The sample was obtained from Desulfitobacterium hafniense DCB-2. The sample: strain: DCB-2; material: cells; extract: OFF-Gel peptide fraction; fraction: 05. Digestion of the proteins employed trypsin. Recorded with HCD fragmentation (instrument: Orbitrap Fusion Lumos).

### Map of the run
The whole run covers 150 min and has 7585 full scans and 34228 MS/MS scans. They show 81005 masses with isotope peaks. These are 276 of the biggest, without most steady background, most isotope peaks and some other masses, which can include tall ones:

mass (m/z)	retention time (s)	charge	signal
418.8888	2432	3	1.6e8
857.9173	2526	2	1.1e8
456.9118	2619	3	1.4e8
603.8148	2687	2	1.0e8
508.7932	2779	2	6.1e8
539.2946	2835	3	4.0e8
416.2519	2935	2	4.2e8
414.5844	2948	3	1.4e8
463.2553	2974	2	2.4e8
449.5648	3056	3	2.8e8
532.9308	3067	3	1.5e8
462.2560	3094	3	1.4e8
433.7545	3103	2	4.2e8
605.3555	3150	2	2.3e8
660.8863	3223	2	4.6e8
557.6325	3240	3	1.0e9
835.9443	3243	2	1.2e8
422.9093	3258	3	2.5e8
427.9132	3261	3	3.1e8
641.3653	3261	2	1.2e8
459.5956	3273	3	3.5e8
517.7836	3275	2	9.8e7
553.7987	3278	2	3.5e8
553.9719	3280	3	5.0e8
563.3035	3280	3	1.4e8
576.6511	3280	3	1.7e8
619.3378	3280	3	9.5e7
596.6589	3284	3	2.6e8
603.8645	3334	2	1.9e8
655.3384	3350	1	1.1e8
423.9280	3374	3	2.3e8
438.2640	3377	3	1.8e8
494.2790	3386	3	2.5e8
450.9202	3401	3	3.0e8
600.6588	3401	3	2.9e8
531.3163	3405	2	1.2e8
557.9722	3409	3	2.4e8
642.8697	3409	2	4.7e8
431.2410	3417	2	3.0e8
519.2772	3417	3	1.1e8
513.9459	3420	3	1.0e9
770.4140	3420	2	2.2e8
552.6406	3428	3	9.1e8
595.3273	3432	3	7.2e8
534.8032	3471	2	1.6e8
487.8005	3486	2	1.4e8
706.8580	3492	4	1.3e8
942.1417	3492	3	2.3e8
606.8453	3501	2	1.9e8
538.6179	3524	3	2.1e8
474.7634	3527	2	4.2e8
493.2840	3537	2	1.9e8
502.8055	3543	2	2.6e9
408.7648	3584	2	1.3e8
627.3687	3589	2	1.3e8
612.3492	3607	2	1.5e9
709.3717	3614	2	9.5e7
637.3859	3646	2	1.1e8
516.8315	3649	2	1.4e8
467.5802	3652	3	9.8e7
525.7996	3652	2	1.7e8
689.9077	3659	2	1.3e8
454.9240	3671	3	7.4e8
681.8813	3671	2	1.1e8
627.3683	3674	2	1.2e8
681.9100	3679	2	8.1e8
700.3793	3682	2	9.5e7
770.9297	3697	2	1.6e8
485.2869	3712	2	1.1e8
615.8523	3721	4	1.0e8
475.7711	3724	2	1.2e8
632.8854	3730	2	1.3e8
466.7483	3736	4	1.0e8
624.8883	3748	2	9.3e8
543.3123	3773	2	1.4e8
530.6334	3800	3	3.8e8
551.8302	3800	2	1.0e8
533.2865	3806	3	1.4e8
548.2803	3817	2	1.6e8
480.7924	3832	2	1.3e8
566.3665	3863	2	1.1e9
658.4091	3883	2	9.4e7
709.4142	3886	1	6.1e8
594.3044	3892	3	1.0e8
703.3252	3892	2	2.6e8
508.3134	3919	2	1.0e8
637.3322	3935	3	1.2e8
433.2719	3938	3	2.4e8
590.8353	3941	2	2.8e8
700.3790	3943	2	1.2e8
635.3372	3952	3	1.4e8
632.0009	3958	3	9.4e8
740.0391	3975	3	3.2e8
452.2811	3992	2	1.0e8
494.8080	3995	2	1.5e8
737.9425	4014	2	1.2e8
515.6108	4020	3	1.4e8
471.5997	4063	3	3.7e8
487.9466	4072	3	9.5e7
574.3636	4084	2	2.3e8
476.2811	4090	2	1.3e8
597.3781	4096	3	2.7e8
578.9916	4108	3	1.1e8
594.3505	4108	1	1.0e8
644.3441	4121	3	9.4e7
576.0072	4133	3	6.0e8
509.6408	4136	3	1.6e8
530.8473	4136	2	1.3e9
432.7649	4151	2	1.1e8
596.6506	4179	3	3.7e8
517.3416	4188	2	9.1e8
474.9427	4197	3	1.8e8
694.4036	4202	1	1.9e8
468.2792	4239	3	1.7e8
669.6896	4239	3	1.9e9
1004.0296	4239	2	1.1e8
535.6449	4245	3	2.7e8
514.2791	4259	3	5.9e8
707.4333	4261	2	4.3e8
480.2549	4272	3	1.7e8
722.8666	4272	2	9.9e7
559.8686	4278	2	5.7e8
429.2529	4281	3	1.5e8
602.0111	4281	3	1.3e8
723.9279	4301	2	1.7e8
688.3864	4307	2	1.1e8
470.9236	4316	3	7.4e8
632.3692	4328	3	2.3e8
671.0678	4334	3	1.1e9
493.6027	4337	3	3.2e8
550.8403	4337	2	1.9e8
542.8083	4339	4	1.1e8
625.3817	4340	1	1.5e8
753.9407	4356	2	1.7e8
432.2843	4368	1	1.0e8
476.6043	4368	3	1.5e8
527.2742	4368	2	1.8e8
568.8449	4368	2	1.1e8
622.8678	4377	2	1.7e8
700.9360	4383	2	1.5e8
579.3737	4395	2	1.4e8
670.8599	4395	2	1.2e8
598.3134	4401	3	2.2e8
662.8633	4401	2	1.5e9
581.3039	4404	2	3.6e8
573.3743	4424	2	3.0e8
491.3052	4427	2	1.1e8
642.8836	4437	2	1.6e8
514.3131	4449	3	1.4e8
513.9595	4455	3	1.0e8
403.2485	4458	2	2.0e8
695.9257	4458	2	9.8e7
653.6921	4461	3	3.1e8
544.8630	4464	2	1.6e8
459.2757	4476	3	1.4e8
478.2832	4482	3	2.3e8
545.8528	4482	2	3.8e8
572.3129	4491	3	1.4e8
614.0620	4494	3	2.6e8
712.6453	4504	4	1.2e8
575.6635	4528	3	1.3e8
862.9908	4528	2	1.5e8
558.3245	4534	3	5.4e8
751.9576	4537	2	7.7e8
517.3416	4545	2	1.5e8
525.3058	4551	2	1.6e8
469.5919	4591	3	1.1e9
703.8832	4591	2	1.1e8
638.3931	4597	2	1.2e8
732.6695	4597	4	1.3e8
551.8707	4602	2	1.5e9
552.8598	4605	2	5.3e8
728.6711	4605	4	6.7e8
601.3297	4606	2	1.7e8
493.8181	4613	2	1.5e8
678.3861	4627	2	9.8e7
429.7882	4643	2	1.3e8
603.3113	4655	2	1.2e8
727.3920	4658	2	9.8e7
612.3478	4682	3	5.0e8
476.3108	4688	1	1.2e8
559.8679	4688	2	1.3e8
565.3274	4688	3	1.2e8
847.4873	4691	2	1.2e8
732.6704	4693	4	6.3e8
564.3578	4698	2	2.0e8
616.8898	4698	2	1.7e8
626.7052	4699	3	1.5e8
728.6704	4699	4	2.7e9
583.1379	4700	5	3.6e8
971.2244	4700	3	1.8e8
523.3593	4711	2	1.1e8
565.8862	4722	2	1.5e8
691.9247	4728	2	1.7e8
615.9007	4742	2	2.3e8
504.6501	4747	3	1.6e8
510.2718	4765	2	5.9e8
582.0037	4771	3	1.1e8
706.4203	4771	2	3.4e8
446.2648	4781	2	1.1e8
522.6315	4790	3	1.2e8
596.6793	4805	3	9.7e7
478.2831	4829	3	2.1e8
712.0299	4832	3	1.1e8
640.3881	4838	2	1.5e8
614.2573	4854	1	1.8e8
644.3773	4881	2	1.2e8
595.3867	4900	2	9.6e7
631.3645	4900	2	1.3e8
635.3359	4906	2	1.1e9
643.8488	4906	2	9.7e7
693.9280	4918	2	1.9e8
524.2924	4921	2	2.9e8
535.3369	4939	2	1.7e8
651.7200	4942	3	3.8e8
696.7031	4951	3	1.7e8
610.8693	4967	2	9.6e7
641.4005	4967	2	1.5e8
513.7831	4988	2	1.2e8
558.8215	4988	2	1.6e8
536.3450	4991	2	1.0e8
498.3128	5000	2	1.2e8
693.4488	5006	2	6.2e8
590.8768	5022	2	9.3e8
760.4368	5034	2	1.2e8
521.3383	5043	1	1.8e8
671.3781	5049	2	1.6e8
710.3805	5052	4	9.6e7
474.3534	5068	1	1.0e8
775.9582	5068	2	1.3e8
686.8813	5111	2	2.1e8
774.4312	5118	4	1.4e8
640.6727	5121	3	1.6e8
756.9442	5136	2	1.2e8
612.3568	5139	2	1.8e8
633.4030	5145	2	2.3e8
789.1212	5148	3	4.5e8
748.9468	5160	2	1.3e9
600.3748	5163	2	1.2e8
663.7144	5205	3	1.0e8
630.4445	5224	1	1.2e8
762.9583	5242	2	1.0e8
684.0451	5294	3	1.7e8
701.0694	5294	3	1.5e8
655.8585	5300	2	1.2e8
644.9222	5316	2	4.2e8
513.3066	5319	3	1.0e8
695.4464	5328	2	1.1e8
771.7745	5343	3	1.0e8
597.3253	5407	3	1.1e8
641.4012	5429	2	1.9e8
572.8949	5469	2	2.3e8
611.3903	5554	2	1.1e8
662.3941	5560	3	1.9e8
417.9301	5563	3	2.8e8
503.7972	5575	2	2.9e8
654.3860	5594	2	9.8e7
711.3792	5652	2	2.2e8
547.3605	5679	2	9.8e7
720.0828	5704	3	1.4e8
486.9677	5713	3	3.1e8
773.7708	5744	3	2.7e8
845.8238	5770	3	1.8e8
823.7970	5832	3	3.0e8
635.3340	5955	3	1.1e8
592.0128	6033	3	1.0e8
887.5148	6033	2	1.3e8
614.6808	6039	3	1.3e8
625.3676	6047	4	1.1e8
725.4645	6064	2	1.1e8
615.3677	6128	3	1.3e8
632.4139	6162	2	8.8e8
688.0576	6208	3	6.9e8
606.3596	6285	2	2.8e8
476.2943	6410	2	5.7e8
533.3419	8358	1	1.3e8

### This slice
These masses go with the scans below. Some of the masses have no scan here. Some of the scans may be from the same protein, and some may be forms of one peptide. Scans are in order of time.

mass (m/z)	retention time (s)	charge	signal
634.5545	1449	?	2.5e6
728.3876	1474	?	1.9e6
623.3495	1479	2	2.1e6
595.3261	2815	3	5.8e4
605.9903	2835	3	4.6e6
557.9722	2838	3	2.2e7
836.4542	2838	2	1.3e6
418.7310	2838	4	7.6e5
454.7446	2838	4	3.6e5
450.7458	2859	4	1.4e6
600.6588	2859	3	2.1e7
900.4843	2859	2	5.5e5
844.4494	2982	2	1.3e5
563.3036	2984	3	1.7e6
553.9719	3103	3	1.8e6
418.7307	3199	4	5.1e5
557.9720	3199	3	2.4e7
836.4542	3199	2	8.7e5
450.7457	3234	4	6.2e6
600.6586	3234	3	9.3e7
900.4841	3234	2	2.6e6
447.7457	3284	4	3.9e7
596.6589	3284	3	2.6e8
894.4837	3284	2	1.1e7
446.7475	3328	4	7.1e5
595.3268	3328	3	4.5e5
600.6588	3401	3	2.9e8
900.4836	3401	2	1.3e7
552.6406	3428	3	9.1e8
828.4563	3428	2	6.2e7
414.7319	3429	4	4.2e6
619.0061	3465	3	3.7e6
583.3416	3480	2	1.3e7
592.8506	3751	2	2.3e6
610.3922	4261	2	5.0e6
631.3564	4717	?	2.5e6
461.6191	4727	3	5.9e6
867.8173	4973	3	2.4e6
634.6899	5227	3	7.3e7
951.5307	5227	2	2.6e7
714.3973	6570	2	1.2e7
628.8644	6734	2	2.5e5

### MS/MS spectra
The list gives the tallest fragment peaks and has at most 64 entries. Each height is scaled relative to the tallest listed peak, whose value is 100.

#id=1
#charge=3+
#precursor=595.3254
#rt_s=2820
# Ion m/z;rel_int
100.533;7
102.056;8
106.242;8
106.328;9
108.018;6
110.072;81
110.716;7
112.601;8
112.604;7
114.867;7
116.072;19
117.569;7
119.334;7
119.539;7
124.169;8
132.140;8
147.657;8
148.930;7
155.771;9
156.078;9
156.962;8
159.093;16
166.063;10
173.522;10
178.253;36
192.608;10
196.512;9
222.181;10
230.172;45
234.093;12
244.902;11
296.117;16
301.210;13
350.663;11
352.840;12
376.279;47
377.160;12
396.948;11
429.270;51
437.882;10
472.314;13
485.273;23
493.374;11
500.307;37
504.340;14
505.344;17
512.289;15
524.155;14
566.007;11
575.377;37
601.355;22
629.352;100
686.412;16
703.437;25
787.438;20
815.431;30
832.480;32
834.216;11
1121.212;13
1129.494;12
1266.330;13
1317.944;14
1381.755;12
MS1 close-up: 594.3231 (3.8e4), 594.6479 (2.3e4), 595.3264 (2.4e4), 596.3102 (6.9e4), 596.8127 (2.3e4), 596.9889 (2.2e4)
Identified fragments:
376.279  y1
504.340  y2
575.377  y3
703.437  y4
832.480  y5
485.273  y6++
301.210  b1
429.270  b2
500.307  b3
629.352  b4
815.431  b5
686.412  y4-NH3
472.314  a3
601.355  a4
787.438  a5
102.056  Imm-E
110.072  Imm-H
159.093  Imm-W
230.172  cleaved tag
Proposed sequence: (+229.16)-AQAEWHEQAQK(+229.16) (firm, 99%)
Protein: Major membrane immunogen, membrane-anchored lipoprotein (Dhaf_1503, B8FP30)

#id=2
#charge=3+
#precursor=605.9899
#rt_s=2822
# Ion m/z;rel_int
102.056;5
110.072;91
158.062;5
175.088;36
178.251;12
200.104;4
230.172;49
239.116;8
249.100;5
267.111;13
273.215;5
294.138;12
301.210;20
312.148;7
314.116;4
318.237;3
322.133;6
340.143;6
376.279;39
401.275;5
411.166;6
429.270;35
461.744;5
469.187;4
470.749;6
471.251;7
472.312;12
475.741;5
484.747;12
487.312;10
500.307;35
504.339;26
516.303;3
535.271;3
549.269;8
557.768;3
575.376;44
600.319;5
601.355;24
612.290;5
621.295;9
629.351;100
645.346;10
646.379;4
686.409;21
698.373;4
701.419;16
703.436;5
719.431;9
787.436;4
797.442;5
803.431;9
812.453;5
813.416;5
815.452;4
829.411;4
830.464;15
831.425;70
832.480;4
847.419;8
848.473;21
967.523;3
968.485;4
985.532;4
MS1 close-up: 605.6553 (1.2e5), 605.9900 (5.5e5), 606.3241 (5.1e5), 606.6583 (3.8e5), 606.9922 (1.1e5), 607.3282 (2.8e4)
Compared with scan 1, this peptide measures about 31.99 Da heavier. The peaks in common include that scan's b2, b3, b4, y1, y2, y3, y4 and y5. Shifted by that mass: scan 1's b5 to 847.419.
Identified fragments:
376.279  y1
504.339  y2
575.376  y3
703.436  y4
832.480  y5
301.210  b1
429.270  b2
500.307  b3
629.351  b4
847.419  b5
621.295  b8++
487.312  y2-NH3
686.409  y4-NH3
815.452  y5-NH3
829.411  b5-H2O
612.290  b8-H2O++
273.215  a1
401.275  a2
472.312  a3
601.355  a4
600.319  prec-NH3+++
200.104  internal QA
239.116  internal HE-CO
249.100  internal HE-H2O
267.111  internal HE
102.056  Imm-E
110.072  Imm-H
230.172  cleaved tag
Proposed sequence: (+229.16)-AQAEW(+31.99)HEQAQK(+229.16) (good, 90%)
Protein: Major membrane immunogen, membrane-anchored lipoprotein (Dhaf_1503, B8FP30)

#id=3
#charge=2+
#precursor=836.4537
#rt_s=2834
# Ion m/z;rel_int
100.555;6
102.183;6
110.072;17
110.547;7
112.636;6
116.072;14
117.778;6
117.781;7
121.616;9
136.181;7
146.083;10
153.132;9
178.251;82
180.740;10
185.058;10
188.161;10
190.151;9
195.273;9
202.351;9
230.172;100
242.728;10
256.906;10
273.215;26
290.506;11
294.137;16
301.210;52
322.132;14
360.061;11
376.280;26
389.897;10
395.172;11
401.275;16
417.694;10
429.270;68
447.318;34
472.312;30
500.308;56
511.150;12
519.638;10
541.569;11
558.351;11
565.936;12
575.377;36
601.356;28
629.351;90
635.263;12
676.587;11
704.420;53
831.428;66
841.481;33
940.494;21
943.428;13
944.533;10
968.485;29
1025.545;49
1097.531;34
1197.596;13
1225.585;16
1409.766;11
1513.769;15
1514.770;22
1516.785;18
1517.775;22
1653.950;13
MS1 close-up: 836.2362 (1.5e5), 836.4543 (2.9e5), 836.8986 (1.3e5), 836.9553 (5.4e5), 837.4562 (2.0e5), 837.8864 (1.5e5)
Identified fragments:
376.280  y1
447.318  y2
575.377  y3
704.420  y4
841.481  y5
301.210  b1
429.270  b2
500.308  b3
629.351  b4
831.428  b5
968.485  b6
1097.531  b7
1225.585  b8
558.351  y3-NH3
1025.545  y6-H2O
273.215  a1
401.275  a2
472.312  a3
601.356  a4
940.494  a6
1197.596  a8
395.172  internal HEQ
110.072  Imm-H
230.172  cleaved tag
Proposed sequence: (+229.16)-AQAEW(+15.99)HEQAK(+229.16) (good, 90%)
Protein: Major membrane immunogen, membrane-anchored lipoprotein (Dhaf_1503, B8FP30)

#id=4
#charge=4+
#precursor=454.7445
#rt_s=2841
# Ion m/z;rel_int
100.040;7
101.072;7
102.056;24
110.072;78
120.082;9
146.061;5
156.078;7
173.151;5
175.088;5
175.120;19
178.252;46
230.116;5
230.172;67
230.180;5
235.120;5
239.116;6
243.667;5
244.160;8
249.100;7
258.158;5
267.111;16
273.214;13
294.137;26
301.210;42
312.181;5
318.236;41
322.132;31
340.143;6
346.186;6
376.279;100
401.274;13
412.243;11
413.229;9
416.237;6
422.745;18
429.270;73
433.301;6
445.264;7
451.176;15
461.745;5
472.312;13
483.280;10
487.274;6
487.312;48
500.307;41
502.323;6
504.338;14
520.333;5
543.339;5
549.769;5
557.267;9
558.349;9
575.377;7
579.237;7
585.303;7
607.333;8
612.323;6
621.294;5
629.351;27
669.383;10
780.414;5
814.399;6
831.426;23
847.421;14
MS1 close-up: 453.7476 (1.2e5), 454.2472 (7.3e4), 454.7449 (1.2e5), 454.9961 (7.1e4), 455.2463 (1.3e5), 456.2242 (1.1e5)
Same neutral mass as scan 2, at another charge and at about the same time. The peaks in common include scan 2's b2, b3, b4, b5, b8++, y1, y2 and y3.
Identified fragments:
376.279  y1
504.338  y2
575.377  y3
301.210  b1
429.270  b2
500.307  b3
629.351  b4
847.421  b5
557.267  b7++
621.294  b8++
487.312  y2-NH3
244.160  y2-NH3++
558.349  y3-NH3
585.303  y7-H2O++
412.243  b2-NH3
483.280  b3-NH3
612.323  b4-NH3
273.214  a1
401.274  a2
472.312  a3
239.116  internal HE-CO
249.100  internal HE-H2O
267.111  internal HE
101.072  Imm-Q
102.056  Imm-E
110.072  Imm-H
230.172  cleaved tag
Proposed sequence: (+229.16)-AQAEW(+31.99)HEQAQK(+229.16) (good, 90%)
Protein: Major membrane immunogen, membrane-anchored lipoprotein (Dhaf_1503, B8FP30)

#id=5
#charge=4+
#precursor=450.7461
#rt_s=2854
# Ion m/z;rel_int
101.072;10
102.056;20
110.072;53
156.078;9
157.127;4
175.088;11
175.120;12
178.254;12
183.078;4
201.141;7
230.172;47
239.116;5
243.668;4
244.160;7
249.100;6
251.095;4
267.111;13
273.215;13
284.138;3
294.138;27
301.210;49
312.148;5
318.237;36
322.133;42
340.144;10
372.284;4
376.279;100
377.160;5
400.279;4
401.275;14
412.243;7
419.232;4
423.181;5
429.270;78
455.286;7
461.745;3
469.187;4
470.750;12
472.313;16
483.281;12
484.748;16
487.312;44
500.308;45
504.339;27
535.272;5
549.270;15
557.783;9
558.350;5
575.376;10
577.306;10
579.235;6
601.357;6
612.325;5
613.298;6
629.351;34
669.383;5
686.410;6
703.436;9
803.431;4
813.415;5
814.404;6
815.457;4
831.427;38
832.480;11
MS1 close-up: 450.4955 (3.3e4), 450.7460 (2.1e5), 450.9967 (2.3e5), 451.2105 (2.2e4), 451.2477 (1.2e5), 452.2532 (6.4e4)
Against scan 1, the neutral mass is about 16.00 Da heavier. The peaks in common include that scan's b2, b3, b4, y1, y2, y3, y4 and y5. Moved by the same mass: scan 1's b5 to 831.427.
Identified fragments:
376.279  y1
504.339  y2
575.376  y3
703.436  y4
832.480  y5
301.210  b1
429.270  b2
500.308  b3
629.351  b4
831.427  b5
484.748  b6++
549.270  b7++
613.298  b8++
487.312  y2-NH3
244.160  y2-NH3++
558.350  y3-NH3
686.410  y4-NH3
815.457  y5-NH3
577.306  y7-H2O++
412.243  b2-NH3
483.281  b3-NH3
612.325  b4-NH3
813.415  b5-H2O
814.404  b5-NH3
273.215  a1
401.275  a2
472.313  a3
601.357  a4
803.431  a5
239.116  internal HE-CO
249.100  internal HE-H2O
267.111  internal HE
312.148  internal W(+15.99)H-CO
340.144  internal W(+15.99)H
469.187  internal EW(+15.99)H
101.072  Imm-Q
102.056  Imm-E
110.072  Imm-H
230.172  cleaved tag
Proposed sequence: (+229.16)-AQAEW(+15.99)HEQAQK(+229.16) (good, 90%)
Protein: Major membrane immunogen, membrane-anchored lipoprotein (Dhaf_1503, B8FP30)

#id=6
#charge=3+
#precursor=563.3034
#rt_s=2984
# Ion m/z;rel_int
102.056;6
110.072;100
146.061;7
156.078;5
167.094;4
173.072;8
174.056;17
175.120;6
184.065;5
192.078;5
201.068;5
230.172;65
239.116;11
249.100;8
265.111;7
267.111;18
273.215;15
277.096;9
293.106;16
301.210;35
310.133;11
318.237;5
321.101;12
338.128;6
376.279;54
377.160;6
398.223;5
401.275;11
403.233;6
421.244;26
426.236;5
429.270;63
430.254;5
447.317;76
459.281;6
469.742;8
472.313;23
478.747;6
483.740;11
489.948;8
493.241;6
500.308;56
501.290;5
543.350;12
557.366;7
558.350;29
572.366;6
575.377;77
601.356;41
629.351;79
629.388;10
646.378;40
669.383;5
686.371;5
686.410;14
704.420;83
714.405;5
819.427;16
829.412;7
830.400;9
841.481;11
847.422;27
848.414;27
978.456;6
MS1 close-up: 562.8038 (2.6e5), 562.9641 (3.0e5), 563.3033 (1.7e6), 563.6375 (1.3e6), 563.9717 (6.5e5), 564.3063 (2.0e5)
Compared with scan 3, this peptide measures about 16.00 Da heavier. Shared peaks include scan 3's b2, b3, b4, y1, y2, y3, y4 and y5. Moved by the same mass: that scan's b5 to 847.422.
Identified fragments:
376.279  y1
447.317  y2
575.377  y3
704.420  y4
841.481  y5
421.244  y5++
301.210  b1
429.270  b2
500.308  b3
629.351  b4
847.422  b5
557.366  y3-H2O
558.350  y3-NH3
686.410  y4-H2O
829.412  b5-H2O
830.400  b5-NH3
483.740  b6-H2O++
273.215  a1
401.275  a2
472.313  a3
601.356  a4
819.427  a5
239.116  internal HE-CO
249.100  internal HE-H2O
267.111  internal HE
102.056  Imm-E
110.072  Imm-H
230.172  cleaved tag
Proposed sequence: (+229.16)-AQAEW(+31.99)HEQAK(+229.16) (good, 90%)
Protein: Major membrane immunogen, membrane-anchored lipoprotein (Dhaf_1503, B8FP30)

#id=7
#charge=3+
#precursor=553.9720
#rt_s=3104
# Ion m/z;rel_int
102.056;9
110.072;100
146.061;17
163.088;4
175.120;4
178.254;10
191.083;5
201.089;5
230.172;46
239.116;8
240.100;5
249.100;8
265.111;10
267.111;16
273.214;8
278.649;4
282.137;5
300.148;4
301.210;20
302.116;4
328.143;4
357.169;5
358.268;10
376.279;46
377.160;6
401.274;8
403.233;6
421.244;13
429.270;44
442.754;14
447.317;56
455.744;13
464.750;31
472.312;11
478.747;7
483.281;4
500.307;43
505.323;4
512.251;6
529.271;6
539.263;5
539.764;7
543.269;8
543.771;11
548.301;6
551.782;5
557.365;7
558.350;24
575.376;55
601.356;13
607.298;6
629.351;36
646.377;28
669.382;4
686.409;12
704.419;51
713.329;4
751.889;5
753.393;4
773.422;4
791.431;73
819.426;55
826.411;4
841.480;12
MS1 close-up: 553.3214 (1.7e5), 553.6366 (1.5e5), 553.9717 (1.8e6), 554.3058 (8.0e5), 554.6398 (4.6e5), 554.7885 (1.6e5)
Against scan 3, this peptide measures about 12.00 Da lighter. Shared peaks include that scan's b2, b3, b4, y1, y2, y3, y4 and y5. Shifted by that mass: scan 3's b5 to 819.426.
Identified fragments:
376.279  y1
447.317  y2
575.376  y3
704.419  y4
841.480  y5
421.244  y5++
301.210  b1
429.270  b2
500.307  b3
629.351  b4
819.426  b5
478.747  b6++
543.269  b7++
607.298  b8++
358.268  y1-H2O
557.365  y3-H2O
558.350  y3-NH3
686.409  y4-H2O
483.281  b3-NH3
273.214  a1
401.274  a2
472.312  a3
601.356  a4
791.431  a5
548.301  prec-NH3+++
201.089  internal AE
239.116  internal HE-CO
249.100  internal HE-H2O
267.111  internal HE
300.148  internal W(+3.99)H-CO
328.143  internal W(+3.99)H
102.056  Imm-E
110.072  Imm-H
230.172  cleaved tag
543.771  b7++ iso1
Proposed sequence: (+229.16)-AQAEW(+3.99)HEQAK(+229.16) (good, 90%)
Protein: Major membrane immunogen, membrane-anchored lipoprotein (Dhaf_1503, B8FP30)

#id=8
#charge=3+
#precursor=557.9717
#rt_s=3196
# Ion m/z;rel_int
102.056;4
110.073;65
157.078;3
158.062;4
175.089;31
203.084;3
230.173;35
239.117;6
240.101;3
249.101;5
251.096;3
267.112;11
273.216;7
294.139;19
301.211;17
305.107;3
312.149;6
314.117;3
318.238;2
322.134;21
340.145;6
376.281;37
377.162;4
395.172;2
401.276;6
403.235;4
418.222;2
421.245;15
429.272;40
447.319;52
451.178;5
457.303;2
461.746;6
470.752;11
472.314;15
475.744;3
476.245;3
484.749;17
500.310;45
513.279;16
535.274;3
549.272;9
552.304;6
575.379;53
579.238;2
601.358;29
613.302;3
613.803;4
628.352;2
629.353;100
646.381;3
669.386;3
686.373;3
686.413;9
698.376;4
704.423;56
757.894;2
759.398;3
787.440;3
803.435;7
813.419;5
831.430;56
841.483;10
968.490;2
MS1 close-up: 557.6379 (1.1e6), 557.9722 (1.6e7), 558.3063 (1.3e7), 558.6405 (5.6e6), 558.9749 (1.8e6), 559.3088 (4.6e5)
Same neutral mass as scan 3, at another charge, but 6 min later. Recurring here: scan 3's b4, b5, b6, y1, y2, y3, y4 and y5.
Identified fragments:
376.281  y1
447.319  y2
575.379  y3
704.423  y4
841.483  y5
421.245  y5++
301.211  b1
429.272  b2
500.310  b3
629.353  b4
831.430  b5
968.490  b6
484.749  b6++
549.272  b7++
613.302  b8++
686.413  y4-H2O
513.279  y6-H2O++
813.419  b5-H2O
475.744  b6-H2O++
273.216  a1
401.276  a2
472.314  a3
601.358  a4
803.435  a5
552.304  prec-NH3+++
239.117  internal HE-CO
249.101  internal HE-H2O
267.112  internal HE
312.149  internal W(+15.99)H-CO
340.145  internal W(+15.99)H
377.162  internal HEQ-H2O
395.172  internal HEQ
102.056  Imm-E
110.073  Imm-H
230.173  cleaved tag
476.245  b6-H2O++ iso1
613.803  b8++ iso1
Proposed sequence: (+229.16)-AQAEW(+15.99)HEQAK(+229.16) (good, 90%)
Protein: Major membrane immunogen, membrane-anchored lipoprotein (Dhaf_1503, B8FP30)

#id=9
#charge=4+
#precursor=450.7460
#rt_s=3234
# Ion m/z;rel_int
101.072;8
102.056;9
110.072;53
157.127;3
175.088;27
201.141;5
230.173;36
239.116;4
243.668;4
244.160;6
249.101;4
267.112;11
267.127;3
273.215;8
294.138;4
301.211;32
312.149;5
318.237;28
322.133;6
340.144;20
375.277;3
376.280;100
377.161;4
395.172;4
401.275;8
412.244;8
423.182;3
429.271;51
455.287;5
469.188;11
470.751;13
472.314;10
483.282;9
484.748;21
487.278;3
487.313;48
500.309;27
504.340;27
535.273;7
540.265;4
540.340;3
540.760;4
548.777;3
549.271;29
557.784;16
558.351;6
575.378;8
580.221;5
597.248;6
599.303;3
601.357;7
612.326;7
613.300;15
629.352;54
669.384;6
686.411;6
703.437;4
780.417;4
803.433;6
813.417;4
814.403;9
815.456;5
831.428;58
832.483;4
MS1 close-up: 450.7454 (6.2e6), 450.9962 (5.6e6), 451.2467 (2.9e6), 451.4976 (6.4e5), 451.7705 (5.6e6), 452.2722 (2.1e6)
Same precursor as scan 5, but 6 min later. Shared peaks include that scan's b6++, b7++, b8++, y1, y2, y3, y4 and y5.
Identified fragments:
376.280  y1
504.340  y2
575.378  y3
703.437  y4
832.483  y5
301.211  b1
429.271  b2
500.309  b3
629.352  b4
831.428  b5
484.748  b6++
549.271  b7++
613.300  b8++
487.313  y2-NH3
244.160  y2-NH3++
558.351  y3-NH3
686.411  y4-NH3
815.456  y5-NH3
412.244  b2-NH3
483.282  b3-NH3
612.326  b4-NH3
813.417  b5-H2O
814.403  b5-NH3
540.265  b7-H2O++
540.760  b7-NH3++
273.215  a1
401.275  a2
472.314  a3
601.357  a4
803.433  a5
239.116  internal HE-CO
249.101  internal HE-H2O
267.112  internal HE
312.149  internal W(+15.99)H-CO
340.144  internal W(+15.99)H
377.161  internal HEQ-H2O
395.172  internal HEQ
469.188  internal EW(+15.99)H
597.248  internal W(+15.99)HEQ
101.072  Imm-Q
102.056  Imm-E
110.072  Imm-H
230.173  cleaved tag
Proposed sequence: (+229.16)-AQAEW(+15.99)HEQAQK(+229.16) (good, 90%)
Protein: Major membrane immunogen, membrane-anchored lipoprotein (Dhaf_1503, B8FP30)

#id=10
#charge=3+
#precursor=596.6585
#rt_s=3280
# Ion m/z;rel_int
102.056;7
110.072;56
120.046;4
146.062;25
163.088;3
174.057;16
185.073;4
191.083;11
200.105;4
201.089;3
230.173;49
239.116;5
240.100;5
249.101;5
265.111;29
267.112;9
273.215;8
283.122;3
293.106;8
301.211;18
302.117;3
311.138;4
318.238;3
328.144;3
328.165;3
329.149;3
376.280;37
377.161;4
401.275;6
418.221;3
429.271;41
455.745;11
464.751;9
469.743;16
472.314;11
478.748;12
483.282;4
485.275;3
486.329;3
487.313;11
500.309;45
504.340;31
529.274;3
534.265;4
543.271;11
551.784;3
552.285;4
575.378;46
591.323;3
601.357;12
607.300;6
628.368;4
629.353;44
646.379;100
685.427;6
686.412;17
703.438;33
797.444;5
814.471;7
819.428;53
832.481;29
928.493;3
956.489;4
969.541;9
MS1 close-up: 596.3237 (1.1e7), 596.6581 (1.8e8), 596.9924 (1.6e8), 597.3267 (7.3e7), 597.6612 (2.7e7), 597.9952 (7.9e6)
Compared with scan 1, the neutral mass is about 4.00 Da heavier. Recurring here: scan 1's b3, b4, y1, y2, y3, y4, y5 and y6++. Moved by the same mass: scan 1's b5 to 819.428.
Identified fragments:
376.280  y1
504.340  y2
575.378  y3
703.438  y4
832.481  y5
969.541  y6
485.275  y6++
301.211  b1
429.271  b2
500.309  b3
629.353  b4
819.428  b5
956.489  b6
478.748  b6++
543.271  b7++
607.300  b8++
486.329  y2-H2O
487.313  y2-NH3
685.427  y4-H2O
686.412  y4-NH3
814.471  y5-H2O
483.282  b3-NH3
469.743  b6-H2O++
534.265  b7-H2O++
273.215  a1
401.275  a2
472.314  a3
601.357  a4
928.493  a6
200.105  internal QA
201.089  internal AE
239.116  internal HE-CO
249.101  internal HE-H2O
267.112  internal HE
311.138  internal QAE-H2O
328.144  internal W(+3.99)H
328.165  internal QAQ
329.149  internal QAE
102.056  Imm-E
110.072  Imm-H
230.173  cleaved tag
Proposed sequence: (+229.16)-AQAEW(+3.99)HEQAQK(+229.16) (good, 90%)
Protein: Major membrane immunogen, membrane-anchored lipoprotein (Dhaf_1503, B8FP30)

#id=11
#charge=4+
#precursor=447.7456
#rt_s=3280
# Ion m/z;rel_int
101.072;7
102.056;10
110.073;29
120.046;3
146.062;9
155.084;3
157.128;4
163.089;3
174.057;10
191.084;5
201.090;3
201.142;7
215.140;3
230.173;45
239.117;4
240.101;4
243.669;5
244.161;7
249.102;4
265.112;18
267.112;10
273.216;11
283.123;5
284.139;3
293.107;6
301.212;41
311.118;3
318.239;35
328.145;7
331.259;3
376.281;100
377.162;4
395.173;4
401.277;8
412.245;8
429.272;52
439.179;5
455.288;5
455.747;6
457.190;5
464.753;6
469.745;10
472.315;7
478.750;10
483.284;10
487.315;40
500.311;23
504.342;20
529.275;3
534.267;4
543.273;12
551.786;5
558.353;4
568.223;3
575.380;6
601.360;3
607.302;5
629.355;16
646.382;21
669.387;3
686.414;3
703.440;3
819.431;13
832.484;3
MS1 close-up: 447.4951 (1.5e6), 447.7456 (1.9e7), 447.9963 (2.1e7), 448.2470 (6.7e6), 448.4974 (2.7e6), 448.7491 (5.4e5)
Same neutral mass as scan 10, in a different charge state and at about the same time. Shared peaks include that scan's b6++, b7++, b8++, y1, y2, y3, y4 and y5.
Identified fragments:
376.281  y1
504.342  y2
575.380  y3
703.440  y4
832.484  y5
301.212  b1
429.272  b2
500.311  b3
629.355  b4
819.431  b5
478.750  b6++
543.273  b7++
607.302  b8++
487.315  y2-NH3
244.161  y2-NH3++
558.353  y3-NH3
686.414  y4-NH3
412.245  b2-NH3
483.284  b3-NH3
469.745  b6-H2O++
534.267  b7-H2O++
273.216  a1
401.277  a2
472.315  a3
601.360  a4
201.090  internal AE
239.117  internal HE-CO
249.102  internal HE-H2O
267.112  internal HE
328.145  internal W(+3.99)H
377.162  internal HEQ-H2O
395.173  internal HEQ
439.179  internal EW(+3.99)H-H2O
457.190  internal EW(+3.99)H
101.072  Imm-Q
102.056  Imm-E
110.073  Imm-H
230.173  cleaved tag
Proposed sequence: (+229.16)-AQAEW(+3.99)HEQAQK(+229.16) (good, 90%)
Protein: Major membrane immunogen, membrane-anchored lipoprotein (Dhaf_1503, B8FP30)

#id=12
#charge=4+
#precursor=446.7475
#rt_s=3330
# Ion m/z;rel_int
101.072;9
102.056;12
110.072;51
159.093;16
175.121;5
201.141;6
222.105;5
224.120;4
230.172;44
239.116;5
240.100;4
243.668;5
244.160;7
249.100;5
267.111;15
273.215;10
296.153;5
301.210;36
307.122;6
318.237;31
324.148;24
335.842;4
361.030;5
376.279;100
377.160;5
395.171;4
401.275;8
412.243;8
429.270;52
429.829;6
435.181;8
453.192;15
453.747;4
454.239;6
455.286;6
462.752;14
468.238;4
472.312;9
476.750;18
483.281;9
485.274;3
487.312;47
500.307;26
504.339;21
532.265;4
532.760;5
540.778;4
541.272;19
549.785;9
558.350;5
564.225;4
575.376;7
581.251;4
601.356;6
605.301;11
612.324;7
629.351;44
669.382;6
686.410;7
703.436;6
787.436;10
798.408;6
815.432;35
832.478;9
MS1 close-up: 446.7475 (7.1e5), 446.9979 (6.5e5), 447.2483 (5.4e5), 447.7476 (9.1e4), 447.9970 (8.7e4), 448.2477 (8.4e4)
Same neutral mass as scan 1, at another charge, but 9 min later. Shared peaks include scan 1's b4, b5, y1, y2, y3, y4, y5 and y6++.
Identified fragments:
376.279  y1
504.339  y2
575.376  y3
703.436  y4
832.478  y5
485.274  y6++
301.210  b1
429.270  b2
500.307  b3
629.351  b4
815.432  b5
476.750  b6++
541.272  b7++
605.301  b8++
487.312  y2-NH3
244.160  y2-NH3++
558.350  y3-NH3
686.410  y4-NH3
412.243  b2-NH3
483.281  b3-NH3
612.324  b4-NH3
798.408  b5-NH3
468.238  b6-NH3++
532.265  b7-H2O++
532.760  b7-NH3++
273.215  a1
401.275  a2
472.312  a3
601.356  a4
787.436  a5
239.116  internal HE-CO
249.100  internal HE-H2O
267.111  internal HE
296.153  internal WH-CO
324.148  internal WH
377.160  internal HEQ-H2O
395.171  internal HEQ
435.181  internal EWH-H2O
453.192  internal EWH
581.251  internal WHEQ
101.072  Imm-Q
102.056  Imm-E
110.072  Imm-H
159.093  Imm-W
230.172  cleaved tag
Proposed sequence: (+229.16)-AQAEWHEQAQK(+229.16) (firm, 99%)
Protein: Major membrane immunogen, membrane-anchored lipoprotein (Dhaf_1503, B8FP30)

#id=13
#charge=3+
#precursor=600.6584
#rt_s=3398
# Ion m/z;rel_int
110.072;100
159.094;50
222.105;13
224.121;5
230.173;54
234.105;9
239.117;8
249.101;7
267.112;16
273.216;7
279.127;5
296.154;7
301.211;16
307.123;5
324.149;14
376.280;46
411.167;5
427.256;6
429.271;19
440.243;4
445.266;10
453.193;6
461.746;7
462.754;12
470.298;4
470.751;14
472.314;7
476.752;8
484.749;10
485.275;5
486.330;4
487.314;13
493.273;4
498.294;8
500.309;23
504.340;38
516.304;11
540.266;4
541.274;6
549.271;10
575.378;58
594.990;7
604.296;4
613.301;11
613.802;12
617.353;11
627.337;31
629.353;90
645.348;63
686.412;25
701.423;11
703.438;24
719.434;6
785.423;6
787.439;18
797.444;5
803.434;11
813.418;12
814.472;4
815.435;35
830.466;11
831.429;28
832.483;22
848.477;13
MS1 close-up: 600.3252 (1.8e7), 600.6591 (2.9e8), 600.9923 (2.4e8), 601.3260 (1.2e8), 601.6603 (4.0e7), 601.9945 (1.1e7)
Same neutral mass as scan 9, in a different charge state, but 3 min later. Shared peaks include scan 9's b6++, b7++, b8++, y1, y2, y3, y4 and y5.
Identified fragments:
376.280  y1
504.340  y2
575.378  y3
703.438  y4
832.483  y5
485.275  y6++
301.211  b1
429.271  b2
500.309  b3
629.353  b4
831.429  b5
484.749  b6++
549.271  b7++
613.301  b8++
486.330  y2-H2O
487.314  y2-NH3
686.412  y4-NH3
814.472  y5-H2O
813.418  b5-H2O
540.266  b7-H2O++
604.296  b8-H2O++
273.216  a1
472.314  a3
803.434  a5
594.990  prec-NH3+++
239.117  internal HE-CO
249.101  internal HE-H2O
267.112  internal HE
110.072  Imm-H
159.094  Imm-W
230.173  cleaved tag
613.802  b8++ iso1
Proposed sequence: (+229.16)-AQAEW(+15.99)HEQAQK(+229.16) (tentative, 55%); or (+229.16)-AQAEWH(+15.99)EQAQK(+229.16) (speculative, 15%)
Protein: Major membrane immunogen, membrane-anchored lipoprotein (Dhaf_1503, B8FP30), if the peptide is right

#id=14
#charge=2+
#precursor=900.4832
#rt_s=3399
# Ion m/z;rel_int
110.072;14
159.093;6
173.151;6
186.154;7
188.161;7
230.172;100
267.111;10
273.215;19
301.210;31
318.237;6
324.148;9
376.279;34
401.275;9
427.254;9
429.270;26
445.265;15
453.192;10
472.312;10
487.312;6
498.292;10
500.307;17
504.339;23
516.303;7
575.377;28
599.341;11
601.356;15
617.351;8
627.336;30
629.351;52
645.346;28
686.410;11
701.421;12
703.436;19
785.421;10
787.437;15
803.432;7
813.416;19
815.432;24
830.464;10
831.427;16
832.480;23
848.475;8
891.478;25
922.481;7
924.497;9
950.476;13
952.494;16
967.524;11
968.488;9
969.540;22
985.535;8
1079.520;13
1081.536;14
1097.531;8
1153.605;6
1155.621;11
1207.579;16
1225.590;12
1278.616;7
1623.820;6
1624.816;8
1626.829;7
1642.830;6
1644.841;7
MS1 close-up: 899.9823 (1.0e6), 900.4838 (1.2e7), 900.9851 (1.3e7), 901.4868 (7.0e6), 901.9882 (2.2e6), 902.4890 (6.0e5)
Identified fragments: nothing assigned
Proposed sequence: no reliable match

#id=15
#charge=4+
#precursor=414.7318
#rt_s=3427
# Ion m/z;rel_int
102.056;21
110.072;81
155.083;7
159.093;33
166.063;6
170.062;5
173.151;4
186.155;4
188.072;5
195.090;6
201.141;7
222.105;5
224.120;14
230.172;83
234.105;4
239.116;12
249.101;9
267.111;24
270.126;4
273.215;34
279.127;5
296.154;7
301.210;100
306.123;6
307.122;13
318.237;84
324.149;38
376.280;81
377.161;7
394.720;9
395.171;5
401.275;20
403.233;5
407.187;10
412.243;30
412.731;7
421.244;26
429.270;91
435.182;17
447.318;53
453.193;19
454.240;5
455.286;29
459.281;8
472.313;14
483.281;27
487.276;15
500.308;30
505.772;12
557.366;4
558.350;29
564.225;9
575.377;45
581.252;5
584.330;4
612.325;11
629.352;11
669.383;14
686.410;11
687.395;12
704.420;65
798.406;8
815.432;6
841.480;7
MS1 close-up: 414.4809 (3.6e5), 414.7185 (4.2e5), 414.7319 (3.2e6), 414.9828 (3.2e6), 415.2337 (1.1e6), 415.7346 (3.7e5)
Relative to scan 7, the neutral mass is about 4.00 Da lighter. Shared peaks include scan 7's b3, b4, y1, y2, y3, y4, y5 and y5++. Moved by the same mass: that scan's b5 to 815.432.
Identified fragments:
376.280  y1
447.318  y2
575.377  y3
704.420  y4
841.480  y5
421.244  y5++
301.210  b1
429.270  b2
500.308  b3
629.352  b4
815.432  b5
557.366  y3-H2O
558.350  y3-NH3
686.410  y4-H2O
687.395  y4-NH3
412.731  y5-NH3++
505.772  y6-NH3++
412.243  b2-NH3
483.281  b3-NH3
612.325  b4-NH3
798.406  b5-NH3
273.215  a1
401.275  a2
472.313  a3
239.116  internal HE-CO
249.101  internal HE-H2O
267.111  internal HE
296.154  internal WH-CO
324.149  internal WH
377.161  internal HEQ-H2O
395.171  internal HEQ
435.182  internal EWH-H2O
453.193  internal EWH
581.252  internal WHEQ
102.056  Imm-E
110.072  Imm-H
159.093  Imm-W
230.172  cleaved tag
Proposed sequence: (+229.16)-AQAEWHEQAK(+229.16) (firm, 99%)
Protein: Major membrane immunogen, membrane-anchored lipoprotein (Dhaf_1503, B8FP30)

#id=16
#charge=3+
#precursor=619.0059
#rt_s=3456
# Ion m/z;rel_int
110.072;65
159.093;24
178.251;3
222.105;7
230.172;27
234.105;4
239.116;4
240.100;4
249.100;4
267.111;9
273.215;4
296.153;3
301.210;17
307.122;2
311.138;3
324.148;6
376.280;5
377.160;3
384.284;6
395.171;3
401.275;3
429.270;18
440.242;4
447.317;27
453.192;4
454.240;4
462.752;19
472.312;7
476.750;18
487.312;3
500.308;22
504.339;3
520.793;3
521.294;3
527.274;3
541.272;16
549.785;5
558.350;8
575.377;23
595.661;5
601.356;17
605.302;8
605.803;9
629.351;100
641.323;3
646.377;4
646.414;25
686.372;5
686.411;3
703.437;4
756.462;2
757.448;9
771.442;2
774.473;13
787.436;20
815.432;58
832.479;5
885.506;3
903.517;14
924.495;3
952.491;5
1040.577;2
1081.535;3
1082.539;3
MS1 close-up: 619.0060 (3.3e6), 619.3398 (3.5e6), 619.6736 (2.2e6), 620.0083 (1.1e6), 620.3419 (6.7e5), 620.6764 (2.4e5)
Against scan 12, this peptide measures about 71.03 Da heavier. Shared peaks include scan 12's b1, b2, b3, b4, b5, b6++, b7++ and b8++. Shifted by that mass: that scan's y1 to 447.317 (y2 here), y2 to 575.377 (y3 here), y3 to 646.414 (y4 here), y4 to 774.473 (y5 here), y5 to 903.517 (y6 here).
Identified fragments:
447.317  y2
575.377  y3
646.414  y4
774.473  y5
903.517  y6
1040.577  y7
520.793  y7++
301.210  b1
429.270  b2
500.308  b3
629.351  b4
815.432  b5
952.491  b6
476.750  b6++
1081.535  b7
541.272  b7++
605.302  b8++
558.350  y3-NH3
757.448  y5-NH3
885.506  y6-H2O
273.215  a1
401.275  a2
472.312  a3
601.356  a4
787.436  a5
924.495  a6
239.116  internal HE-CO
249.100  internal HE-H2O
267.111  internal HE
296.153  internal WH-CO
324.148  internal WH
377.160  internal HEQ-H2O
395.171  internal HEQ
453.192  internal EWH
110.072  Imm-H
159.093  Imm-W
230.172  cleaved tag
521.294  y7++ iso1
605.803  b8++ iso1
1082.539  b7 iso1
Proposed sequence: (+229.16)-AQAEWHEQAQK(+229.16)A (firm, 99%)
Protein: Major membrane immunogen, membrane-anchored lipoprotein (Dhaf_1503, B8FP30)

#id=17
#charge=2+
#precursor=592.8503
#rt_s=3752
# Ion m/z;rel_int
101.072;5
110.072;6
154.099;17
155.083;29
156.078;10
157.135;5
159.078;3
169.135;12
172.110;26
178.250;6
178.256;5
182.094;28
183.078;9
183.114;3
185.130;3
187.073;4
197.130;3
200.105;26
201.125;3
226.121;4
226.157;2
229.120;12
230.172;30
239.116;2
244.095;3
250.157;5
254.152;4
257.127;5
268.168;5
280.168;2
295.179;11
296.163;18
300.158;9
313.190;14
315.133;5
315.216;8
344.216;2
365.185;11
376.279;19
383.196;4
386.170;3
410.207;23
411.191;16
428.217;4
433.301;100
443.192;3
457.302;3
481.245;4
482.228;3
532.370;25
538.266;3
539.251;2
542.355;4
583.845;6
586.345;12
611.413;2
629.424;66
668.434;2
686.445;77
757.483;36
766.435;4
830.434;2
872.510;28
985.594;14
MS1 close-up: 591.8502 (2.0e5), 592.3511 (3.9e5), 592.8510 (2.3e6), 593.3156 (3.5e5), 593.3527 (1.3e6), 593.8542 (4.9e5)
Identified fragments:
376.279  y1
433.301  y2
532.370  y3
629.424  y4
686.445  y5
757.483  y6
872.510  y7
985.594  y8
200.105  b2
313.190  b3
428.217  b4
611.413  y4-H2O
182.094  b2-H2O
183.078  b2-NH3
295.179  b3-H2O
296.163  b3-NH3
410.207  b4-H2O
411.191  b4-NH3
481.245  b5-H2O
482.228  b5-NH3
538.266  b6-H2O
539.251  b6-NH3
101.072  a1
172.110  a2
583.845  prec-H2O++
155.083  internal GP
157.135  internal AL-CO
159.078  internal DA-CO
169.135  internal PV-CO
185.130  internal AL
187.073  internal DA
197.130  internal PV
201.125  internal LD-CO
226.121  internal AGP
229.120  internal LD
244.095  internal DAG
254.152  internal GPV
300.158  internal ALD
230.172  cleaved tag
Proposed sequence: QALDAGPVGK(+229.16) (firm, 99%)
Protein: Major membrane immunogen, membrane-anchored lipoprotein (Dhaf_1503, B8FP30)

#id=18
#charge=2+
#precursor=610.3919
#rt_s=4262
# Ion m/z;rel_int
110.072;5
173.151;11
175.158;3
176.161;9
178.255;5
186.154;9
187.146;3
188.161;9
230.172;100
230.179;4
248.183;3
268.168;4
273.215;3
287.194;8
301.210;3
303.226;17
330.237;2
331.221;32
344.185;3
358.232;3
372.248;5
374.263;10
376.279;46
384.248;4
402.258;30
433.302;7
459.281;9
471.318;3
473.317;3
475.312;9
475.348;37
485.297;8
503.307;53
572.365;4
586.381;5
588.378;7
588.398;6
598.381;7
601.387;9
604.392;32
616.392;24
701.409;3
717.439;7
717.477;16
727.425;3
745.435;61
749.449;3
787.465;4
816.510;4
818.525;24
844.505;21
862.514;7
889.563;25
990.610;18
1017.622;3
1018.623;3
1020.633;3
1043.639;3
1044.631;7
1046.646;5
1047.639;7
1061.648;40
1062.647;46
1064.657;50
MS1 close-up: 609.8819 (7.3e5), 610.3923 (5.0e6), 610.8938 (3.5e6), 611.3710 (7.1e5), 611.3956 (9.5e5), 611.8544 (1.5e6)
Identified fragments:
376.279  y1
475.348  y2
604.392  y3
717.477  y4
818.525  y5
889.563  y6
331.221  b1
402.258  b2
503.307  b3
616.392  b4
745.435  b5
844.505  b6
586.381  y3-H2O
384.248  b2-H2O
485.297  b3-H2O
598.381  b4-H2O
727.425  b5-H2O
303.226  a1
374.263  a2
475.312  a3
588.398  a4
717.439  a5
816.510  a6
601.387  prec-H2O++
344.185  internal TIE
230.172  cleaved tag
Proposed sequence: (+229.16)-TATIEVK(+229.16) (firm, 99%)
Protein: Major membrane immunogen, membrane-anchored lipoprotein (Dhaf_1503, B8FP30)

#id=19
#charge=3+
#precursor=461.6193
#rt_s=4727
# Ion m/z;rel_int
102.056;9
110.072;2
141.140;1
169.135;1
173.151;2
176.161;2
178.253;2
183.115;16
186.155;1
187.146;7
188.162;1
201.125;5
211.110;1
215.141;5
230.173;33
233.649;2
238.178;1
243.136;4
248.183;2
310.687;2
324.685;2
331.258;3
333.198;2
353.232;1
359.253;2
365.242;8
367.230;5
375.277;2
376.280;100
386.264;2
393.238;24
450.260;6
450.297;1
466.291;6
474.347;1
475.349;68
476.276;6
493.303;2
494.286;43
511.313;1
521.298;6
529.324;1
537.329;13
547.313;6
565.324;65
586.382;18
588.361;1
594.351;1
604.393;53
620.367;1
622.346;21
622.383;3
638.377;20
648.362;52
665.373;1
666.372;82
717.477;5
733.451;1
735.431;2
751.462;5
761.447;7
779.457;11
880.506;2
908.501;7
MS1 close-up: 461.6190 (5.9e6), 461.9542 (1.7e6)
Compared with scan 18, the neutral mass is about 163.07 Da heavier. Recurring here: that scan's y1, y2, y3 and y4. Moved by the same mass: scan 18's b1 to 494.286 (b2 here), b2 to 565.324 (b3 here), b3 to 666.372 (b4 here), b4 to 779.457 (b5 here), b5 to 908.501 (b6 here).
Identified fragments:
376.280  y1
475.349  y2
238.178  y2++
604.393  y3
717.477  y4
393.238  b1
494.286  b2
565.324  b3
666.372  b4
779.457  b5
908.501  b6
359.253  y1-NH3
586.382  y3-H2O
476.276  b2-H2O
547.313  b3-H2O
648.362  b4-H2O
761.447  b5-H2O
365.242  a1
466.291  a2
537.329  a3
638.377  a4
751.462  a5
880.506  a6
187.146  internal TI-CO
215.141  internal TI
243.136  internal IE
102.056  Imm-E
230.173  cleaved tag
Proposed sequence: (+229.16)-YTATIEVK(+229.16) (firm, 99%)
Protein: Major membrane immunogen, membrane-anchored lipoprotein (Dhaf_1503, B8FP30)

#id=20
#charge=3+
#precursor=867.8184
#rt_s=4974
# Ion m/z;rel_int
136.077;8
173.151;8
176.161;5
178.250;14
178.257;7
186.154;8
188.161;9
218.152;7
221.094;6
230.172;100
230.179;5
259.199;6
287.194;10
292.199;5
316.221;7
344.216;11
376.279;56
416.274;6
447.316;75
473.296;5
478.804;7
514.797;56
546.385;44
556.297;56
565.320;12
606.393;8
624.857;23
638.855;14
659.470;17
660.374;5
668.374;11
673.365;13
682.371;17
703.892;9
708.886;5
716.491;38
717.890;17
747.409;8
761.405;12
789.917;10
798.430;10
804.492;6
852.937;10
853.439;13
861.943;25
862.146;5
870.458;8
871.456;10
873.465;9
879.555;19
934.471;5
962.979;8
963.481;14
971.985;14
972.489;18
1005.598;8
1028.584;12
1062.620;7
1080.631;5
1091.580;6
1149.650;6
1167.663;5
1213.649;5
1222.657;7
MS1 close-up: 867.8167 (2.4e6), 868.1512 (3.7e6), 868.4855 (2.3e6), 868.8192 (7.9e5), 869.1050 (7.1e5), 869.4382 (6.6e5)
Identified fragments: nothing assigned
Proposed sequence: unassigned

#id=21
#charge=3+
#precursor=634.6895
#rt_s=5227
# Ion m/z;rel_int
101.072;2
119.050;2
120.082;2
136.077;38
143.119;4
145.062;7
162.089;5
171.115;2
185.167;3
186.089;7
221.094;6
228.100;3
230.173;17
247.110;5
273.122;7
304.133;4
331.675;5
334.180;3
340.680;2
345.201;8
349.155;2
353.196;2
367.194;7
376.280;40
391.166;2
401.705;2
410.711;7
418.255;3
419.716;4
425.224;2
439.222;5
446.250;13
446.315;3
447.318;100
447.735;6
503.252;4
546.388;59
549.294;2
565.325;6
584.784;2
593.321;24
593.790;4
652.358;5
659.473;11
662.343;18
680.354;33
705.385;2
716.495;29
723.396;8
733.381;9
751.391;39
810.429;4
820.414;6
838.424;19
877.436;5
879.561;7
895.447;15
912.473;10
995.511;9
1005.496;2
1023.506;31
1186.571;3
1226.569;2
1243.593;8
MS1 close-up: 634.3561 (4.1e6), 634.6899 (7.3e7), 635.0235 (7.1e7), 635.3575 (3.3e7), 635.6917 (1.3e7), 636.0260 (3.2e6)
Identified fragments:
376.280  y1
447.318  y2
546.388  y3
659.473  y4
716.495  y5
879.561  y6
345.201  b1
446.250  b2
593.321  b3
680.354  b4
751.391  b5
838.424  b6
895.447  b7
1023.506  b8
1186.571  b9
1243.593  b10
662.343  b4-H2O
733.381  b5-H2O
820.414  b6-H2O
877.436  b7-H2O
1005.496  b8-H2O
1226.569  b10-NH3
418.255  a2
565.325  a3
652.358  a4
723.396  a5
810.429  a6
995.511  a8
143.119  internal GL-CO
145.062  internal SG
171.115  internal GL
186.089  internal GQ
221.094  internal YG
273.122  internal SGQ
334.180  internal YGL
349.155  internal GQY
101.072  Imm-Q
120.082  Imm-F
136.077  Imm-Y
230.173  cleaved tag
Proposed sequence: (+229.16)-DTFSASGQYGLVAK(+229.16) (firm, 99%)
Protein: Major membrane immunogen, membrane-anchored lipoprotein (Dhaf_1503, B8FP30)

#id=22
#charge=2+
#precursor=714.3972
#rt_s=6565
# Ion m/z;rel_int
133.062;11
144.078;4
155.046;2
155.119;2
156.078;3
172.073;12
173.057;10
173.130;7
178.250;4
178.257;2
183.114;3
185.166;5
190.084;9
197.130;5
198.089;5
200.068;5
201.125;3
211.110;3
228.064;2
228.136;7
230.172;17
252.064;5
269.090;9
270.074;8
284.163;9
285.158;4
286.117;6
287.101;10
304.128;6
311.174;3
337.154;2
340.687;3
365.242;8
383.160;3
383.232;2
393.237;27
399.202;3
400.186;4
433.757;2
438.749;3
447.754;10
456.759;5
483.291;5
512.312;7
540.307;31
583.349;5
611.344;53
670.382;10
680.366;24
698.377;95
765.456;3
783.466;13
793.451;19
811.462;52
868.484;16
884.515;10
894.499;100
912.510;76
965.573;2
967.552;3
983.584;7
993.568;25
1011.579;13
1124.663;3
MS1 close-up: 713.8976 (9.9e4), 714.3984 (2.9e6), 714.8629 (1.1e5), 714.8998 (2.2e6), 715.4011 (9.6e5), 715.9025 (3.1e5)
Identified fragments:
133.062  y1
190.084  y2
304.128  y3
393.237  b1
540.307  b2
611.344  b3
698.377  b4
811.462  b5
912.510  b6
1011.579  b7
1124.663  b8
172.073  y2-H2O
173.057  y2-NH3
286.117  y3-H2O
287.101  y3-NH3
399.202  y4-H2O
400.186  y4-NH3
680.366  b4-H2O
793.451  b5-H2O
894.499  b6-H2O
993.568  b7-H2O
365.242  a1
512.312  a2
583.349  a3
670.382  a4
783.466  a5
884.515  a6
983.584  a7
173.130  internal SL-CO
183.114  internal SL-H2O
201.125  internal SL
228.136  internal IN
285.158  internal ING
230.172  cleaved tag
Proposed sequence: (+229.16)-YFASLTVINGN (firm, 99%)
Protein: Major membrane immunogen, membrane-anchored lipoprotein (Dhaf_1503, B8FP30)

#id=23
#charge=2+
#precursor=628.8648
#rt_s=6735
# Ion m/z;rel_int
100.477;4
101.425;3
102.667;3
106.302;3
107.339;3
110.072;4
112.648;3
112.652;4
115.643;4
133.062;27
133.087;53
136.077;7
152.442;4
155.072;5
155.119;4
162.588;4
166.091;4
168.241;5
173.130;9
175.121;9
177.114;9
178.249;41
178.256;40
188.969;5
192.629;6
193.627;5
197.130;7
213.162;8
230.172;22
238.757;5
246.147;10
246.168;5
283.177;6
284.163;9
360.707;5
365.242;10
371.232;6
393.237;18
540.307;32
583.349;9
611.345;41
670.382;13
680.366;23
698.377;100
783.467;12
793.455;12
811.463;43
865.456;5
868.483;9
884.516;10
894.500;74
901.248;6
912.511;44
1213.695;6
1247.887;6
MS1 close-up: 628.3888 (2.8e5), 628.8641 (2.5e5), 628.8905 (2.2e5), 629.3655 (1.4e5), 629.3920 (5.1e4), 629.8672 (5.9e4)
Relative to scan 22, this peptide measures about 171.06 Da lighter. The peaks in common include that scan's b1, b2, b3, b4, b5, b6 and y1.
Identified fragments:
133.062  y1
246.147  y2
393.237  b1
540.307  b2
611.345  b3
698.377  b4
811.463  b5
912.511  b6
680.366  b4-H2O
793.455  b5-H2O
894.500  b6-H2O
365.242  a1
583.349  a3
670.382  a4
783.467  a5
884.516  a6
213.162  internal VI
136.077  Imm-Y
230.172  cleaved tag
Proposed sequence: (+229.16)-YFASLTVIN (firm, 99%)
Protein: Major membrane immunogen, membrane-anchored lipoprotein (Dhaf_1503, B8FP30)

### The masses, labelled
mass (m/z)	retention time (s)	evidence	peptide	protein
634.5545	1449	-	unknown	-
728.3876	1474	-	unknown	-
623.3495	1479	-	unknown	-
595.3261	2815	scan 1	(+229.16)-AQAEWHEQAQK(+229.16)	Major membrane immunogen, membrane-anchored lipoprotein (B8FP30)
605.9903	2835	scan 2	(+229.16)-AQAEW(+31.99)HEQAQK(+229.16)	Major membrane immunogen, membrane-anchored lipoprotein (B8FP30)
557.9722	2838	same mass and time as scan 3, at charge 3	(+229.16)-AQAEW(+15.99)HEQAK(+229.16)	Major membrane immunogen, membrane-anchored lipoprotein (B8FP30)
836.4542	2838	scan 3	(+229.16)-AQAEW(+15.99)HEQAK(+229.16)	Major membrane immunogen, membrane-anchored lipoprotein (B8FP30)
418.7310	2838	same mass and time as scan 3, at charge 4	(+229.16)-AQAEW(+15.99)HEQAK(+229.16)	Major membrane immunogen, membrane-anchored lipoprotein (B8FP30)
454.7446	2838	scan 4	(+229.16)-AQAEW(+31.99)HEQAQK(+229.16)	Major membrane immunogen, membrane-anchored lipoprotein (B8FP30)
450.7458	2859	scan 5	(+229.16)-AQAEW(+15.99)HEQAQK(+229.16)	Major membrane immunogen, membrane-anchored lipoprotein (B8FP30)
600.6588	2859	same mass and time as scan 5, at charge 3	(+229.16)-AQAEW(+15.99)HEQAQK(+229.16)	Major membrane immunogen, membrane-anchored lipoprotein (B8FP30)
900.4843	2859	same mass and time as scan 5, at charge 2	(+229.16)-AQAEW(+15.99)HEQAQK(+229.16)	Major membrane immunogen, membrane-anchored lipoprotein (B8FP30)
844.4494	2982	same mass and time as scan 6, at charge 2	(+229.16)-AQAEW(+31.99)HEQAK(+229.16)	Major membrane immunogen, membrane-anchored lipoprotein (B8FP30)
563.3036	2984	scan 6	(+229.16)-AQAEW(+31.99)HEQAK(+229.16)	Major membrane immunogen, membrane-anchored lipoprotein (B8FP30)
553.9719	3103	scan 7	(+229.16)-AQAEW(+3.99)HEQAK(+229.16)	Major membrane immunogen, membrane-anchored lipoprotein (B8FP30)
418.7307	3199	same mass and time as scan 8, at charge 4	(+229.16)-AQAEW(+15.99)HEQAK(+229.16)	Major membrane immunogen, membrane-anchored lipoprotein (B8FP30)
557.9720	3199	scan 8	(+229.16)-AQAEW(+15.99)HEQAK(+229.16)	Major membrane immunogen, membrane-anchored lipoprotein (B8FP30)
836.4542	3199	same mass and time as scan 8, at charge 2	(+229.16)-AQAEW(+15.99)HEQAK(+229.16)	Major membrane immunogen, membrane-anchored lipoprotein (B8FP30)
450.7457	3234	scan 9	(+229.16)-AQAEW(+15.99)HEQAQK(+229.16)	Major membrane immunogen, membrane-anchored lipoprotein (B8FP30)
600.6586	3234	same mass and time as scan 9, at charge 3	(+229.16)-AQAEW(+15.99)HEQAQK(+229.16)	Major membrane immunogen, membrane-anchored lipoprotein (B8FP30)
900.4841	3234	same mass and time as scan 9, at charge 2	(+229.16)-AQAEW(+15.99)HEQAQK(+229.16)	Major membrane immunogen, membrane-anchored lipoprotein (B8FP30)
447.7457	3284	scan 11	(+229.16)-AQAEW(+3.99)HEQAQK(+229.16)	Major membrane immunogen, membrane-anchored lipoprotein (B8FP30)
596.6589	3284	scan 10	(+229.16)-AQAEW(+3.99)HEQAQK(+229.16)	Major membrane immunogen, membrane-anchored lipoprotein (B8FP30)
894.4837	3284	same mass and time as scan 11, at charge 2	(+229.16)-AQAEW(+3.99)HEQAQK(+229.16)	Major membrane immunogen, membrane-anchored lipoprotein (B8FP30)
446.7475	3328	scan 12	(+229.16)-AQAEWHEQAQK(+229.16)	Major membrane immunogen, membrane-anchored lipoprotein (B8FP30)
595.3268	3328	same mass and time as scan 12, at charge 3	(+229.16)-AQAEWHEQAQK(+229.16)	Major membrane immunogen, membrane-anchored lipoprotein (B8FP30)
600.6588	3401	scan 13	(+229.16)-AQAEW(+15.99)HEQAQK(+229.16) (uncertain)	Major membrane immunogen, membrane-anchored lipoprotein (B8FP30), if the peptide is right
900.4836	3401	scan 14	unknown	-
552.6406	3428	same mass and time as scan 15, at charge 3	(+229.16)-AQAEWHEQAK(+229.16)	Major membrane immunogen, membrane-anchored lipoprotein (B8FP30)
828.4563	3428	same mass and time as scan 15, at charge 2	(+229.16)-AQAEWHEQAK(+229.16)	Major membrane immunogen, membrane-anchored lipoprotein (B8FP30)
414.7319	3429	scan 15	(+229.16)-AQAEWHEQAK(+229.16)	Major membrane immunogen, membrane-anchored lipoprotein (B8FP30)
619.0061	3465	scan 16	(+229.16)-AQAEWHEQAQK(+229.16)A	Major membrane immunogen, membrane-anchored lipoprotein (B8FP30)
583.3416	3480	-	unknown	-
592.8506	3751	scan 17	QALDAGPVGK(+229.16)	Major membrane immunogen, membrane-anchored lipoprotein (B8FP30)
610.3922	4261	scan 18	(+229.16)-TATIEVK(+229.16)	Major membrane immunogen, membrane-anchored lipoprotein (B8FP30)
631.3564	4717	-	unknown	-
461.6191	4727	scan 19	(+229.16)-YTATIEVK(+229.16)	Major membrane immunogen, membrane-anchored lipoprotein (B8FP30)
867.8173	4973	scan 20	unknown	-
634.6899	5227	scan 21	(+229.16)-DTFSASGQYGLVAK(+229.16)	Major membrane immunogen, membrane-anchored lipoprotein (B8FP30)
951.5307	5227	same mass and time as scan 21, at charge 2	(+229.16)-DTFSASGQYGLVAK(+229.16)	Major membrane immunogen, membrane-anchored lipoprotein (B8FP30)
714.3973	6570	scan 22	(+229.16)-YFASLTVINGN	Major membrane immunogen, membrane-anchored lipoprotein (B8FP30)
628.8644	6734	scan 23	(+229.16)-YFASLTVIN	Major membrane immunogen, membrane-anchored lipoprotein (B8FP30)

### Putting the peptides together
- Scans 1, 2, 3, 4, 5, 6, 7, 8, 9, 10, 11, 12, 15, 16, 17, 18, 19, 21, 22 and 23: 9 peptides of Major membrane immunogen, membrane-anchored lipoprotein (Dhaf_1503, B8FP30). These scans cover residues 61-68, 89-102, 105-116, 157-166, 188-198 and 232-241 of its 415 residues. Scan 13 may belong here too.